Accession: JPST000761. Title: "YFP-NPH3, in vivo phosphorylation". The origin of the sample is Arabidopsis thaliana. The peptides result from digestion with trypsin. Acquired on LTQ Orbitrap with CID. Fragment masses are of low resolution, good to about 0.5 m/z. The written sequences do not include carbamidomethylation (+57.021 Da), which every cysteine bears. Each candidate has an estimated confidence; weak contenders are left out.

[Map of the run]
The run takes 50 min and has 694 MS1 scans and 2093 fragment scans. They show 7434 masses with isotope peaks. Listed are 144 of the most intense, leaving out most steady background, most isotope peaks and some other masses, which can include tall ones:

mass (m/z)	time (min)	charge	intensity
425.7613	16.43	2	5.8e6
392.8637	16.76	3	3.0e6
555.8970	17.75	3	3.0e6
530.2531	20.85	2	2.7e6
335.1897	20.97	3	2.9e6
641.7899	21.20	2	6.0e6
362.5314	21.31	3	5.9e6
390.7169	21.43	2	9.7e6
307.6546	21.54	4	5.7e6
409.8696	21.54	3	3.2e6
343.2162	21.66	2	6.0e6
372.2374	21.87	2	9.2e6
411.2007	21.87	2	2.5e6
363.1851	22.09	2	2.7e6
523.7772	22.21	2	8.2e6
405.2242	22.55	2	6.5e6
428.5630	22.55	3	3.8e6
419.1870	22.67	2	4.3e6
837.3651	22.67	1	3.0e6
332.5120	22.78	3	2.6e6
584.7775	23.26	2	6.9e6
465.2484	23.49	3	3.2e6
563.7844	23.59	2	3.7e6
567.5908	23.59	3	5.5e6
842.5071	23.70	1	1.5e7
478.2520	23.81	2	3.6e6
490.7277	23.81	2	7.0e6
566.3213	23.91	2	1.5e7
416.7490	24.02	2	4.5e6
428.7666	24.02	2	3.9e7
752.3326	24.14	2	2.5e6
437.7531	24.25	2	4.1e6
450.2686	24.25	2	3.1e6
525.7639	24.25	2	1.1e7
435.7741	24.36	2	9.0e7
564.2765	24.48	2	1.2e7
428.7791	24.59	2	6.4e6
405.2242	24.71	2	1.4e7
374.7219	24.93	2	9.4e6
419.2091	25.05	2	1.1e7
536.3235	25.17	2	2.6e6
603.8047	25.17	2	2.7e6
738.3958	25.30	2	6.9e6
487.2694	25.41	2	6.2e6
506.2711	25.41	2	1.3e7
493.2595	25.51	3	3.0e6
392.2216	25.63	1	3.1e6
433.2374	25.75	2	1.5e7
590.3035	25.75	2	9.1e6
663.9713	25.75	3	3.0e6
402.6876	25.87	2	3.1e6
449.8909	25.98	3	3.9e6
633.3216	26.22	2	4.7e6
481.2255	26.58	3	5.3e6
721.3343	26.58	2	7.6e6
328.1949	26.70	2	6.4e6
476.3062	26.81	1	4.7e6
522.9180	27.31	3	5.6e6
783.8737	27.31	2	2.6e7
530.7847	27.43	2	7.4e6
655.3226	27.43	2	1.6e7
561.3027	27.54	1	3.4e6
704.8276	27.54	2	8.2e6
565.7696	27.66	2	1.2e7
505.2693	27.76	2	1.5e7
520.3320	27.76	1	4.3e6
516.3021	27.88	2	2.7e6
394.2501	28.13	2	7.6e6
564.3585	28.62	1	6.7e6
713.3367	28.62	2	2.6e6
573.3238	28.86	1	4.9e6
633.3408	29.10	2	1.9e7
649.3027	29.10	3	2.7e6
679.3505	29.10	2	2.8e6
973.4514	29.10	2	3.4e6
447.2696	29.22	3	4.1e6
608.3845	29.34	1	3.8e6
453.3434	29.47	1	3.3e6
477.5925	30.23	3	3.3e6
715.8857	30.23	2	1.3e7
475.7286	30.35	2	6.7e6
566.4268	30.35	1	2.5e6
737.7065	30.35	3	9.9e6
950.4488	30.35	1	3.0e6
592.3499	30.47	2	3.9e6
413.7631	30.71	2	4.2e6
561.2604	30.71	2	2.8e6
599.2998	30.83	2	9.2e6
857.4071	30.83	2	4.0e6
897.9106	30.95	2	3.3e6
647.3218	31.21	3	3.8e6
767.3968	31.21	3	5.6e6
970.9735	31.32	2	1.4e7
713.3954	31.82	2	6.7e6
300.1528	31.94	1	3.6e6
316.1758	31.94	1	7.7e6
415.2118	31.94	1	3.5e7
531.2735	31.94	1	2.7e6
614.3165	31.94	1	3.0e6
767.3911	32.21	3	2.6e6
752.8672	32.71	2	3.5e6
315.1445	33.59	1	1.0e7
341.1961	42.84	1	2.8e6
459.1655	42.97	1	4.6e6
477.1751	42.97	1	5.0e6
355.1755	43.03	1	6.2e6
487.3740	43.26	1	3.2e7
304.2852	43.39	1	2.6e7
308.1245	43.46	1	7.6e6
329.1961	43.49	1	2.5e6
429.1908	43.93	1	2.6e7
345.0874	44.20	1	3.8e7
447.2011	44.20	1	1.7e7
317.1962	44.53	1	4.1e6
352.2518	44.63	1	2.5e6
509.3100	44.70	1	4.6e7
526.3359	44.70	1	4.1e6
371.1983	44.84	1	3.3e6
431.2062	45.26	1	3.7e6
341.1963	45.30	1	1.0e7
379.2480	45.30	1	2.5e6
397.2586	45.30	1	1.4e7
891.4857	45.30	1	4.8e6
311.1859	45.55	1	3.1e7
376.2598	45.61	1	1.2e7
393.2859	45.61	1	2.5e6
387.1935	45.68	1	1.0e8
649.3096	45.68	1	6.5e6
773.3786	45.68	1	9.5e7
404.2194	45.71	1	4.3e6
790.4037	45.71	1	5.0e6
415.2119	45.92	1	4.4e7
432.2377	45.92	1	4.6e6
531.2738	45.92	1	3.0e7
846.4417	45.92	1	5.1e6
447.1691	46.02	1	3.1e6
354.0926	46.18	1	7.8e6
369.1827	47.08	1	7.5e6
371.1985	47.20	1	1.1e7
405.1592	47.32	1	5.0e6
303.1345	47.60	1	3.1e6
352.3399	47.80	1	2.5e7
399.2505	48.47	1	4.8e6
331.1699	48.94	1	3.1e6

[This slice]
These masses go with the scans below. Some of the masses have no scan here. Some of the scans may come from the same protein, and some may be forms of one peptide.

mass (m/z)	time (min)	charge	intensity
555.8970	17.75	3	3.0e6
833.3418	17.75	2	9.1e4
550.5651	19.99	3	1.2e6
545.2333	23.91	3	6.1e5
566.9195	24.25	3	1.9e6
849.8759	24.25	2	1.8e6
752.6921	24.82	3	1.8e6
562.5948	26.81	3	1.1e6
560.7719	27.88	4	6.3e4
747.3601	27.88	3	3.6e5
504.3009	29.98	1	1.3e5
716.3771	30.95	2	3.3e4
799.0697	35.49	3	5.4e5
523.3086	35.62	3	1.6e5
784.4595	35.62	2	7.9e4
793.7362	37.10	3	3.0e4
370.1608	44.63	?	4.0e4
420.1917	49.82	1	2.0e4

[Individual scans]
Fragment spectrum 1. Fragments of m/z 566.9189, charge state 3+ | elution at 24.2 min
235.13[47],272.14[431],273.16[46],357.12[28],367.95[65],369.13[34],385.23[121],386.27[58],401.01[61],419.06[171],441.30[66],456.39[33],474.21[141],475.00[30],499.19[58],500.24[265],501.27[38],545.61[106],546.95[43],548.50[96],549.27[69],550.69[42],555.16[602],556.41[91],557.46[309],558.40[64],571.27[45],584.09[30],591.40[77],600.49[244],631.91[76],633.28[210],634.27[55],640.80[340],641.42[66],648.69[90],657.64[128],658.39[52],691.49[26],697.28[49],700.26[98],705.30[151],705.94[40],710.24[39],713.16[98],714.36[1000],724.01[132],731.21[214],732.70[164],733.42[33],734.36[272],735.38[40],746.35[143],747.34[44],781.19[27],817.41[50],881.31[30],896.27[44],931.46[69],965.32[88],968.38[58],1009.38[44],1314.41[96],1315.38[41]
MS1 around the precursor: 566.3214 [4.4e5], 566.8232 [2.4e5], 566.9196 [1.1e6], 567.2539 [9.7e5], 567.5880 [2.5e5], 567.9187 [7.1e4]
Rank 1: M(ox)SPSPSQSM(ox)YADIPR (confident)
Protein: Root phototropism protein 3 (RPT3, Q9FMF5)
Peaks accounted for:
| m/z | ion |
|---|---|
| 235.13 | b2 |
| 272.14 | y2 |
| 357.12 | b7-H2O^2 |
| 385.23 | y3 |
| 419.06 | b4 |
| 441.30 | y7^2 |
| 474.21 | b9-H2O^2 |
| 500.24 | y4 |
| 501.27 | y4+i |
| 548.50 | y9^2 |
| 571.27 | y5 |
| 600.49 | b11^2 |
| 640.80 | y11^2 |
| 648.69 | b12-H2O^2 |
| 657.64 | b12^2 |
| 705.30 | b13-H2O^2 |
| 713.16 | b7-H2O |
| 714.36 | b13^2 |
| 724.01 | y13-H2O^2 |
| 731.21 | b7 |
| 732.70 | y13^2 |
| 734.36 | y6 |
| 735.38 | y6+i |
| 881.31 | y7 |
| 965.32 | b9 |
| 968.38 | y8 |
| 1314.41 | b12 |
| 1315.38 | b12+i |

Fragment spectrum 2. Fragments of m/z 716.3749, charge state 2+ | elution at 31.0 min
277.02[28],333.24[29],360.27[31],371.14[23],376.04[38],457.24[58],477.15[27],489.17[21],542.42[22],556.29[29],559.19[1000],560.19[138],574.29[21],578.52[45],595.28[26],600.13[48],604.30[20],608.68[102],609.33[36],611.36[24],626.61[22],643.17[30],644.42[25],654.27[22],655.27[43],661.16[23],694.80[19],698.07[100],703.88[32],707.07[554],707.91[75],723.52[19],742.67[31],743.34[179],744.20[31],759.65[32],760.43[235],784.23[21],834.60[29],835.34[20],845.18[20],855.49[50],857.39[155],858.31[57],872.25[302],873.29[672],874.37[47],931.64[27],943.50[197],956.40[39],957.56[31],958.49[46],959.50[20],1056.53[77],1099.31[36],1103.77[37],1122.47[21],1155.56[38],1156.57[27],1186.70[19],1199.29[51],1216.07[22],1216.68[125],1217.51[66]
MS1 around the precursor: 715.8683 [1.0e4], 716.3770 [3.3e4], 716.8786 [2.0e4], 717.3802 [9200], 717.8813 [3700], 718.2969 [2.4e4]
Rank 1: FQ(deam)VLAEALPESAR (confident)
Protein: Root phototropism protein 3 (RPT3, Q9FMF5)
Peaks accounted for:
| m/z | ion |
|---|---|
| 277.02 | b2 |
| 333.24 | y3 |
| 376.04 | b3 |
| 489.17 | b4 |
| 559.19 | y5 |
| 654.27 | y6-H2O |
| 655.27 | y6-NH3 |
| 707.07 | p-H2O^2 |
| 743.34 | y7 |
| 744.20 | y7+i |
| 760.43 | b7 |
| 872.25 | y8 |
| 873.29 | b8 |
| 874.37 | b8+i |
| 943.50 | y9 |
| 1056.53 | y10 |
| 1155.56 | y11 |
| 1156.57 | y11+i |
| 1186.70 | b11 |

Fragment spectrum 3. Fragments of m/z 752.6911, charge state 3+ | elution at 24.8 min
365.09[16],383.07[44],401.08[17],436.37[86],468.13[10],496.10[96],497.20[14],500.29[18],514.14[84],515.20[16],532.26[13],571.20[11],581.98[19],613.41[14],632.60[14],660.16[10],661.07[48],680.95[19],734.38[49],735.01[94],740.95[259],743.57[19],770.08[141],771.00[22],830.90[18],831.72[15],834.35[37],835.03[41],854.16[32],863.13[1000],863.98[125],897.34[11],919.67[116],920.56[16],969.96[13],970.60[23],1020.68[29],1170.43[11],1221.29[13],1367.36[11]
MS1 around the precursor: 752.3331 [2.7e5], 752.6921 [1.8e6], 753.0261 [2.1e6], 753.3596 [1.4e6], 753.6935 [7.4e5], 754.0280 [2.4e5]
Rank 1: ESTTLGEAM(ox)GTYQPM(ox)IPNRK (confident)
Protein: Root phototropism protein 3 (RPT3, Q9FMF5)
Peaks accounted for:
| m/z | ion |
|---|---|
| 436.37 | y7^2 |
| 514.14 | y4 or b5-H2O |
| 661.07 | y11^2 |
| 734.38 | y12^2 |
| 770.08 | y13^2 |
| 834.35 | y14^2 |
| 863.13 | y15^2 |
| 919.67 | y16^2 |
| 1020.68 | y18^2 |

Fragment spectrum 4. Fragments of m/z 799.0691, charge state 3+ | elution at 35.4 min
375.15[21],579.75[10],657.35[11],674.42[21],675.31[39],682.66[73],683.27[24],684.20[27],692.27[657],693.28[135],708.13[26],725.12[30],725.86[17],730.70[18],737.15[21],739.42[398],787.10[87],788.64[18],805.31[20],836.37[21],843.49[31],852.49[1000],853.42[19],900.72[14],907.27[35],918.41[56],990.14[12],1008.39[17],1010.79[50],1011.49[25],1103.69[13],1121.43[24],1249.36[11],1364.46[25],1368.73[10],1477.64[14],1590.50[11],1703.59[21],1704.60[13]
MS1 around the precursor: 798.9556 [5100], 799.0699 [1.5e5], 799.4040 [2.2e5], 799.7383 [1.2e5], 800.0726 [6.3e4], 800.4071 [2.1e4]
Rank 1: VGM(ox)QFEQATLQDLLIPGYNNK (confident)
Protein: Root phototropism protein 3 (RPT3, Q9FMF5)
Peaks accounted for:
| m/z | ion |
|---|---|
| 375.15 | y3 |
| 675.31 | y6-NH3 |
| 682.66 | b12^2 |
| 692.27 | y6 |
| 693.28 | y6+i |
| 708.13 | b6 |
| 739.42 | b13^2 |
| 787.10 | b14-H2O^2 |
| 805.31 | y7 |
| 836.37 | b7 |
| 843.49 | b15-H2O^2 |
| 852.49 | b15^2 |
| 907.27 | b8 |
| 918.41 | y8 |
| 1008.39 | b9 |
| 1010.79 | b18^2 |
| 1121.43 | b10 |
| 1364.46 | b12 |
| 1477.64 | b13 |

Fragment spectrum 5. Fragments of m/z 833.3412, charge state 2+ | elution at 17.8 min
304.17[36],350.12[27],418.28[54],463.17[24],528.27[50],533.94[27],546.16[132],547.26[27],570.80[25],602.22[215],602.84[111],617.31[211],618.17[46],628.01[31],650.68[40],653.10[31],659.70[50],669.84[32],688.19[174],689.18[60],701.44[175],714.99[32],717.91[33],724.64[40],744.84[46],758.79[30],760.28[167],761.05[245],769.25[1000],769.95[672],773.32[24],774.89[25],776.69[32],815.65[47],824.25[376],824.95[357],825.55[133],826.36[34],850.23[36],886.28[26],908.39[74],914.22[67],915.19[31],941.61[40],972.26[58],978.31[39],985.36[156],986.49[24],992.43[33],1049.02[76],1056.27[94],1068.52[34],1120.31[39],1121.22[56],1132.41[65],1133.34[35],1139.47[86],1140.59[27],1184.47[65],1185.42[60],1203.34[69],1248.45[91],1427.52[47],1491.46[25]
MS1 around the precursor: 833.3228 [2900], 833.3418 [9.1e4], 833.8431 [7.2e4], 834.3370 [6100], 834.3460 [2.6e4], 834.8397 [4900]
Rank 1: LSM(ox)DACM(ox)HAAQNER (confident)
Protein: Root phototropism protein 3 (RPT3, Q9FMF5)
Peaks accounted for:
| m/z | ion |
|---|---|
| 304.17 | y2 |
| 418.28 | y3 |
| 463.17 | b4 |
| 528.27 | y4-H2O |
| 533.94 | b5 |
| 546.16 | y4 |
| 547.26 | y4+i |
| 602.22 | y10^2 |
| 617.31 | y5 |
| 618.17 | y5+i |
| 659.70 | y11^2 |
| 688.19 | y6 |
| 689.18 | y6+i |
| 776.69 | y13^2 |
| 824.25 | p-H2O^2 |
| 825.55 | y7 |
| 826.36 | y7+i |
| 972.26 | y8 |
| 978.31 | b8 |
| 1120.31 | b10 |
| 1132.41 | y9 |
| 1133.34 | y9+i |
| 1203.34 | y10 |
| 1248.45 | b11 |
| 1491.46 | b13 |

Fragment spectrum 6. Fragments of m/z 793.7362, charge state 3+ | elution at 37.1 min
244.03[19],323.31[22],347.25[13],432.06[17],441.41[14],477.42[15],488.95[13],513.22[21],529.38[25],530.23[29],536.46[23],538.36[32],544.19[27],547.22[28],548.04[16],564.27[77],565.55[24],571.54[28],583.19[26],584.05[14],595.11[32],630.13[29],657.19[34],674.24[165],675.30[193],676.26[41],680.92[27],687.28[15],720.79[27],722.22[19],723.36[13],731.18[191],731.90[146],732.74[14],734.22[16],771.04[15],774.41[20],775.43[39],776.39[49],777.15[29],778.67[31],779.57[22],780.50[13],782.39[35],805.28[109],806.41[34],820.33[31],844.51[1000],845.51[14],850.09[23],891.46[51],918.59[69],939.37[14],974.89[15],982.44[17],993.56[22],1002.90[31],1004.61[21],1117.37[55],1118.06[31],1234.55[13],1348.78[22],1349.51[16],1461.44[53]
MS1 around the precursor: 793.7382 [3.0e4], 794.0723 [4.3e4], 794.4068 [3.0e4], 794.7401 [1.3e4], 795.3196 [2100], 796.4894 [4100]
Compared with scan 4, the neutral mass is about 16.00 Da lighter. Shared peaks include that scan's y7 and y8. Shifted by that mass, divided by the ion's charge: scan 4's b7 to 820.33, b8 to 891.46, b12 to 1348.78, b13^2 to 731.18, b18^2 to 1002.90.
Rank 1: VGMQFEQATLQDLLIPGYNNK (fairly confident)
Protein: Root phototropism protein 3 (RPT3, Q9FMF5)
Peaks accounted for:
| m/z | ion |
|---|---|
| 538.36 | y4 |
| 544.19 | b10-H2O^2 |
| 595.11 | y5 |
| 674.24 | b6-H2O or y6-H2O |
| 731.18 | b13^2 |
| 805.28 | y7 |
| 806.41 | y7+i |
| 820.33 | b7 |
| 844.51 | y15^2 or b15^2 |
| 891.46 | b8 |
| 918.59 | y8 |
| 1002.90 | b18^2 |
| 1348.78 | b12 |

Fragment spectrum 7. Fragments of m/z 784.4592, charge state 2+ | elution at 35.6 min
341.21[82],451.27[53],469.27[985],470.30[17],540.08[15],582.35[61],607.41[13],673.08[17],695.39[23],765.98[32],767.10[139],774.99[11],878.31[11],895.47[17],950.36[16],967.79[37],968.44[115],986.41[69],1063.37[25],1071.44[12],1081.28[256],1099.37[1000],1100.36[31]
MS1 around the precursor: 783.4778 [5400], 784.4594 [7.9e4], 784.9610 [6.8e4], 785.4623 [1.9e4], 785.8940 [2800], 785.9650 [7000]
Rank 1: MIVESLISIIPPQK (fairly confident)
Protein: Root phototropism protein 3 (RPT3, Q9FMF5)
Peaks accounted for:
| m/z | ion |
|---|---|
| 451.27 | y4-H2O |
| 469.27 | y4 |
| 470.30 | y4+i |
| 582.35 | y5 |
| 695.39 | y6 |
| 968.44 | b9-H2O |
| 986.41 | b9 |
| 1099.37 | b10 |
| 1100.36 | b10+i |

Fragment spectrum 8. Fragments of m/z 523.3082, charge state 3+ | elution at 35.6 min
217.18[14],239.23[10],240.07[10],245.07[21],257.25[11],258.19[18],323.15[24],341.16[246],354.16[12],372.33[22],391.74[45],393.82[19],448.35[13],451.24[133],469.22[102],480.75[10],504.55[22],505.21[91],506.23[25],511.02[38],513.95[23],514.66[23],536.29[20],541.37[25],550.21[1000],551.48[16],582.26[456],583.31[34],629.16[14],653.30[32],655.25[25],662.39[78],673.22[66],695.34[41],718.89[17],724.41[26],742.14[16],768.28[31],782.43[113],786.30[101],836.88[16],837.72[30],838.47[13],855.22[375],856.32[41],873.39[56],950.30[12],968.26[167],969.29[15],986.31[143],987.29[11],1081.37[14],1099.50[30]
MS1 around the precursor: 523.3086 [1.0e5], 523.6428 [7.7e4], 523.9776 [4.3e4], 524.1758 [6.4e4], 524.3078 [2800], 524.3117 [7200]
The same neutral mass as scan 7, at another charge and at about the same time. Recurring here: scan 7's b9, b10, y4, y5 and y6.
Rank 1: MIVESLISIIPPQK (confident)
Protein: Root phototropism protein 3 (RPT3, Q9FMF5)
Peaks accounted for:
| m/z | ion |
|---|---|
| 245.07 | b2 |
| 391.74 | y7^2 |
| 451.24 | y4-H2O |
| 469.22 | y4 |
| 505.21 | y9^2 |
| 541.37 | b10-H2O^2 |
| 550.21 | b10^2 |
| 582.26 | y5 |
| 583.31 | y5+i |
| 653.30 | y12-H2O^2 |
| 655.25 | b6-H2O |
| 662.39 | y12^2 |
| 673.22 | b6 |
| 695.34 | y6 |
| 768.28 | b7-H2O |
| 782.43 | y7 |
| 786.30 | b7 |
| 873.39 | b8 |
| 986.31 | b9 |
| 987.29 | b9+i |
| 1099.50 | b10 |

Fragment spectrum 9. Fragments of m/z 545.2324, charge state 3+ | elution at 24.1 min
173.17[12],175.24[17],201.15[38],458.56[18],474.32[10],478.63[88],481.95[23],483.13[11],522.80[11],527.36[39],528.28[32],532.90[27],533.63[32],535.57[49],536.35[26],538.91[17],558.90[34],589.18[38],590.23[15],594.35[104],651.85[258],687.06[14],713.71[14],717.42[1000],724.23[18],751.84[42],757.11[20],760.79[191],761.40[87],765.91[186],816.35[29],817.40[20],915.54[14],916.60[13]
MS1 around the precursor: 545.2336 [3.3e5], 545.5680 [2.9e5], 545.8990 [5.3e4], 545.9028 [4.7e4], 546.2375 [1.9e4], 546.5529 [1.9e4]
Rank 1: LSMDACMHAAQNER (confident)
Protein: Root phototropism protein 3 (RPT3, Q9FMF5)
Peaks accounted for:
| m/z | ion |
|---|---|
| 201.15 | b2 |
| 478.63 | y8^2 or y12^3 |
| 558.90 | y9^2 |
| 594.35 | y10^2 |
| 651.85 | y11^2 |
| 717.42 | y12^2 |
| 751.84 | y13-H2O^2 |
| 760.79 | y13^2 |

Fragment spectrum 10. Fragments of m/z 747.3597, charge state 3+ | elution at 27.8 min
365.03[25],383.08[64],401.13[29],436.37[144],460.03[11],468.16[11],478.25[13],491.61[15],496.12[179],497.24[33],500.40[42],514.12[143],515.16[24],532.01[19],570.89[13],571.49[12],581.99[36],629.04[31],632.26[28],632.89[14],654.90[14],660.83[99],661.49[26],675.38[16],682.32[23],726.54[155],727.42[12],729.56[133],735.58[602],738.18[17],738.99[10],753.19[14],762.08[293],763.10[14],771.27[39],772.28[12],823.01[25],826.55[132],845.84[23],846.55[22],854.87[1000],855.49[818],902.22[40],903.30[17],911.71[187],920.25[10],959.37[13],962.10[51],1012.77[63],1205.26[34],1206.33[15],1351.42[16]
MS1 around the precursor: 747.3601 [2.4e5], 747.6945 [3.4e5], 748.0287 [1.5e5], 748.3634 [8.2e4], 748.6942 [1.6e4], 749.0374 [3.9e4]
Relative to scan 3, this peptide measures about 15.99 Da lighter. Recurring here: scan 3's y7^2 and y11^2. Moved by the same mass, divided by the ion's charge: that scan's y12^2 to 726.54, y13^2 to 762.08, y14^2 to 826.55, y15^2 to 854.87, y16^2 to 911.71.
Rank 1: ESTTLGEAMGTYQPM(ox)IPNRK (confident)
Protein: Root phototropism protein 3 (RPT3, Q9FMF5)
Peaks accounted for:
| m/z | ion |
|---|---|
| 401.13 | b4-H2O |
| 436.37 | y7^2 |
| 496.12 | y4-H2O |
| 500.40 | y8^2 |
| 514.12 | y4 or b5-H2O |
| 581.99 | y9^2 |
| 632.26 | y10^2 |
| 660.83 | y11^2 |
| 726.54 | y12^2 |
| 762.08 | y13^2 |
| 771.27 | b8-H2O |
| 772.28 | b8-H2O+i |
| 826.55 | y14^2 |
| 845.84 | y15-H2O^2 |
| 854.87 | y15^2 |
| 911.71 | y16^2 |
| 962.10 | y17^2 |
| 1012.77 | y18^2 |

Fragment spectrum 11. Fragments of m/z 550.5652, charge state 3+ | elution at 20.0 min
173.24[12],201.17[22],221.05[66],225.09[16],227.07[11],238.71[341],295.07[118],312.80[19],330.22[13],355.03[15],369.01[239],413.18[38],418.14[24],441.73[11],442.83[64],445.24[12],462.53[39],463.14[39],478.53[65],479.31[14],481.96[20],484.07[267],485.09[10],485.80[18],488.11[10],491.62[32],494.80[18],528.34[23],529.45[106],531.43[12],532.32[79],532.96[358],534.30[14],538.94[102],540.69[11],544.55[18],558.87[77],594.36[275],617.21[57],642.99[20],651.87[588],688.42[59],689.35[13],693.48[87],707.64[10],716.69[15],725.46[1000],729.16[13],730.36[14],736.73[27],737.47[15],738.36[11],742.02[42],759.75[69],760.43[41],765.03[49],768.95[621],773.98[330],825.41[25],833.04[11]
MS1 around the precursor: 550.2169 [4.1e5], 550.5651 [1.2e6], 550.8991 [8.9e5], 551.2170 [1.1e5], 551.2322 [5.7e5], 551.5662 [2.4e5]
Relative to scan 5, this peptide measures about 15.99 Da lighter. Recurring here: scan 5's b4, y3, y5 and y6. Shifted by that mass, divided by the ion's charge: scan 5's y10^2 to 594.36, y11^2 to 651.87, y13^2 to 768.95.
Rank 1: LSM(ox)DACMHAAQNER (confident)
Protein: Root phototropism protein 3 (RPT3, Q9FMF5)
Peaks accounted for:
| m/z | ion |
|---|---|
| 201.17 | b2 |
| 418.14 | y3 |
| 463.14 | b4 |
| 484.07 | y12^3 |
| 528.34 | y4-H2O |
| 558.87 | y9^2 |
| 594.36 | y10^2 |
| 617.21 | y5 |
| 651.87 | y11^2 |
| 688.42 | y6 |
| 689.35 | y6+i |
| 725.46 | y12^2 |
| 768.95 | y13^2 |

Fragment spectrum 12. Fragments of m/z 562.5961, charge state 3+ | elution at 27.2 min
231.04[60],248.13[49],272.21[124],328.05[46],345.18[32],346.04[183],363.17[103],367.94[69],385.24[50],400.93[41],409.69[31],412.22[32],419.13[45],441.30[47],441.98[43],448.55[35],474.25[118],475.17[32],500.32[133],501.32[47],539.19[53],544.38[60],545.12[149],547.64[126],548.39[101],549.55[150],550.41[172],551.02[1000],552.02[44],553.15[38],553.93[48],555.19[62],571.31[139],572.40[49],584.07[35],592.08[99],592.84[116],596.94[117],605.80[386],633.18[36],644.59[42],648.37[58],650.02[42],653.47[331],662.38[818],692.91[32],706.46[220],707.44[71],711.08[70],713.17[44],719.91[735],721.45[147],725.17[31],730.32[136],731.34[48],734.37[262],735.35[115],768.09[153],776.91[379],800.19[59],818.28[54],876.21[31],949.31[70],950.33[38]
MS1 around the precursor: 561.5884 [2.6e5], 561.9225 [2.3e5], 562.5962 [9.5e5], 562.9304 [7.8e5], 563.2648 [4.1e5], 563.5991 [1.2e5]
Rank 1: M(ox)SPSPSQSMYADIPR as its M+3 isotope (fairly confident)
Protein: Root phototropism protein 3 (RPT3, Q9FMF5)
Peaks accounted for:
| m/z | ion |
|---|---|
| 272.21 | y2 |
| 385.24 | y3 |
| 409.69 | b8^2 |
| 419.13 | b4 |
| 500.32 | y4 |
| 501.32 | y4+i |
| 547.64 | b10-H2O^2 |
| 571.31 | y5 |
| 572.40 | y5+i |
| 592.08 | b11^2 |
| 706.46 | b13^2 |
| 734.37 | y6 |
| 735.35 | y6+i |
| 818.28 | b8 |
| 949.31 | b9 |
| 950.33 | b9+i |

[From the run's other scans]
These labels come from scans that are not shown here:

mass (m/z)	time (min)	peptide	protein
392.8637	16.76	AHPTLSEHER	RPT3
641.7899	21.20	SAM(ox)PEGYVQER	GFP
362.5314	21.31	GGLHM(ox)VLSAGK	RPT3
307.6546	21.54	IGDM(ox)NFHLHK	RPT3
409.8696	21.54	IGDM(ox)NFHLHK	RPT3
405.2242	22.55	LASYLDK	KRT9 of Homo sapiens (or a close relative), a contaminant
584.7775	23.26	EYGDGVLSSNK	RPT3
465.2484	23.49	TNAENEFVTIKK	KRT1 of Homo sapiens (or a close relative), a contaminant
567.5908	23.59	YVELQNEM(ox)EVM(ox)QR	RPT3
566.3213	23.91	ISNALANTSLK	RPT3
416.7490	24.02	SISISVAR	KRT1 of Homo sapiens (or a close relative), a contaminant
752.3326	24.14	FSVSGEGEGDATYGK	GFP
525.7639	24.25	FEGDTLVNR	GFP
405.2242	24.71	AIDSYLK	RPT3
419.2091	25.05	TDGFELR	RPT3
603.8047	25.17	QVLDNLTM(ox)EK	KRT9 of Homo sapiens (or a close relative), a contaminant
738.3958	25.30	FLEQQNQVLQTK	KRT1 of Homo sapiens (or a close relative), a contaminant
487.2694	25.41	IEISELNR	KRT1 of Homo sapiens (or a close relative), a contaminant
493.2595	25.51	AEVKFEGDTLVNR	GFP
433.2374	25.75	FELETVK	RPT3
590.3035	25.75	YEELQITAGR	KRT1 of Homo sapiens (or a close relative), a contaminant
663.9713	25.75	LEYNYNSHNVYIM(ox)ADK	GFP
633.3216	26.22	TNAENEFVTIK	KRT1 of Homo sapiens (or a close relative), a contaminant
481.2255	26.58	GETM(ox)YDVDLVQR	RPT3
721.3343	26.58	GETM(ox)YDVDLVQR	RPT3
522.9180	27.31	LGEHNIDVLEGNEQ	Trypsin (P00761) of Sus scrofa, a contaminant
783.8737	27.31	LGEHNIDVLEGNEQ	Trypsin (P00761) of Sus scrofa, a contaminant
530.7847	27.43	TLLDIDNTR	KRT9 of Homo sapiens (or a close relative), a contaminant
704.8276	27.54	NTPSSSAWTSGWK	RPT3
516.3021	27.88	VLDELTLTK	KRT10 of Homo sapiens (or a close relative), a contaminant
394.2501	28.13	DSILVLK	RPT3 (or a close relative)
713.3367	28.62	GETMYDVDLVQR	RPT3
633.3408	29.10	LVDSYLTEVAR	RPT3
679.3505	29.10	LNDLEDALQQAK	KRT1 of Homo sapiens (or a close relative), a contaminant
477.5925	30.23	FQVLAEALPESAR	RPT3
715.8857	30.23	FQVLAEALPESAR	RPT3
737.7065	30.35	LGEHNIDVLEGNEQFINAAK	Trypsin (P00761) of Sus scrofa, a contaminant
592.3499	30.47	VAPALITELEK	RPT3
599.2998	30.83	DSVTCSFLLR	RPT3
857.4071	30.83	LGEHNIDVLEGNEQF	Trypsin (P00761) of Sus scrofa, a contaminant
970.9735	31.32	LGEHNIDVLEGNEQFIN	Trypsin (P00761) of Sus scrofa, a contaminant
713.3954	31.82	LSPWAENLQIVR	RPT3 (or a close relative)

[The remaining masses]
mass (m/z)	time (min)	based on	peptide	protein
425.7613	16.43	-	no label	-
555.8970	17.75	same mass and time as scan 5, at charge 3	LSM(ox)DACM(ox)HAAQNER	RPT3
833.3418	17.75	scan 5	LSM(ox)DACM(ox)HAAQNER	RPT3
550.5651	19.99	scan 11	LSM(ox)DACMHAAQNER	RPT3
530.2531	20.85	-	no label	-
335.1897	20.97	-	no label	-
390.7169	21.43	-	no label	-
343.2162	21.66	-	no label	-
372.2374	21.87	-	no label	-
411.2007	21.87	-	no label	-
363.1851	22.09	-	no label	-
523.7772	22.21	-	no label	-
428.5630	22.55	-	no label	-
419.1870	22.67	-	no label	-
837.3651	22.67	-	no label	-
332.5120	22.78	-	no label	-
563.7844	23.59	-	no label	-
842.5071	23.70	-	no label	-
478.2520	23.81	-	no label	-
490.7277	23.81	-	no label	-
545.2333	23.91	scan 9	LSMDACMHAAQNER	RPT3
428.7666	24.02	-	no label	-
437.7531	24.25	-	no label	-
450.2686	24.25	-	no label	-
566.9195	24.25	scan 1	M(ox)SPSPSQSM(ox)YADIPR	RPT3
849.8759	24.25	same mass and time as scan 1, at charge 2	M(ox)SPSPSQSM(ox)YADIPR	RPT3
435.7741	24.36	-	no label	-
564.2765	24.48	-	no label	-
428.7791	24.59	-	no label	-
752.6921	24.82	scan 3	ESTTLGEAM(ox)GTYQPM(ox)IPNRK	RPT3
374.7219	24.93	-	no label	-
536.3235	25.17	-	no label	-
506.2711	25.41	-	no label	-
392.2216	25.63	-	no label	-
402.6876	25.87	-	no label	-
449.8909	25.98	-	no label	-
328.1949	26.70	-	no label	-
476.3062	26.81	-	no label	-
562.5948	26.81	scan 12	M(ox)SPSPSQSMYADIPR as its M+3 isotope	RPT3
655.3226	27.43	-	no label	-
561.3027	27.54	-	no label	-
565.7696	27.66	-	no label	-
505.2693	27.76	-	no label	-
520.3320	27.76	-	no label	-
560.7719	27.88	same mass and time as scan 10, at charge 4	ESTTLGEAMGTYQPM(ox)IPNRK	RPT3
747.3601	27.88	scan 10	ESTTLGEAMGTYQPM(ox)IPNRK	RPT3
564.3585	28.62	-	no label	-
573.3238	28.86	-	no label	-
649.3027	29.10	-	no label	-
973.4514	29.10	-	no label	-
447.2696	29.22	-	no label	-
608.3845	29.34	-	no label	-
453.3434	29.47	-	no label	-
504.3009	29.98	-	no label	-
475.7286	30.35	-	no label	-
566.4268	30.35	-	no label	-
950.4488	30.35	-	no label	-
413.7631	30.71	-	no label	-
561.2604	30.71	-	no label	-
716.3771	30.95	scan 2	FQ(deam)VLAEALPESAR	RPT3
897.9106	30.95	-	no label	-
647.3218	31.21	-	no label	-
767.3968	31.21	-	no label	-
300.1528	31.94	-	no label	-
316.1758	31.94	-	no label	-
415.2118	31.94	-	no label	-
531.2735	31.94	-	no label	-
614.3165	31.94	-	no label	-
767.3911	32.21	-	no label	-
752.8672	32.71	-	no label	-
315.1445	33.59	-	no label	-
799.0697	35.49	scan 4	VGM(ox)QFEQATLQDLLIPGYNNK	RPT3
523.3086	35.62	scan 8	MIVESLISIIPPQK	RPT3
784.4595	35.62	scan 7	MIVESLISIIPPQK	RPT3
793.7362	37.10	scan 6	VGMQFEQATLQDLLIPGYNNK	RPT3
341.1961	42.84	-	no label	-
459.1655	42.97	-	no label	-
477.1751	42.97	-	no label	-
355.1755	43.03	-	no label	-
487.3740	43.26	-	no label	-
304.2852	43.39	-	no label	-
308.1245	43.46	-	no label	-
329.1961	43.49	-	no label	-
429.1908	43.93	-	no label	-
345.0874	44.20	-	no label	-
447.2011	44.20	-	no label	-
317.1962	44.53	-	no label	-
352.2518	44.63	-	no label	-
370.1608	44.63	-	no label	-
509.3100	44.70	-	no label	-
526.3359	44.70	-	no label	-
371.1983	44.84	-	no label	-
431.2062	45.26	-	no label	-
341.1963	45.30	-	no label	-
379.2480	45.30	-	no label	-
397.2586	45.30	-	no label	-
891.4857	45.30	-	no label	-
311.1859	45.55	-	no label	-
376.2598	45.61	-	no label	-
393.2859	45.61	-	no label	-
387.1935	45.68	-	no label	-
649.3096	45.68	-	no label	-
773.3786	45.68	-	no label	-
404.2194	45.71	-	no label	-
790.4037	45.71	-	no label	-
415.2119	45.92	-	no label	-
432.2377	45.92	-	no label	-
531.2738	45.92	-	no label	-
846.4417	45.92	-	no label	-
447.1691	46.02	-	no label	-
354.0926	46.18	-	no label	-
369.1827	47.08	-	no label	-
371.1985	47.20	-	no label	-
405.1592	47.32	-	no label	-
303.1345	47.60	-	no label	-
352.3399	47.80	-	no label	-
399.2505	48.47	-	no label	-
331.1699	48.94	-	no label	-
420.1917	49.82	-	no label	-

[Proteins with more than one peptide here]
- Scans 1, 2, 3, 4, 5, 6, 7, 8, 9, 10, 11 and 12: 6 peptides of Root phototropism protein 3 (RPT3, Q9FMF5). These scans cover residues 375-388, 420-440, 471-485, 527-539, 576-589 and 617-636 of its 746 residues.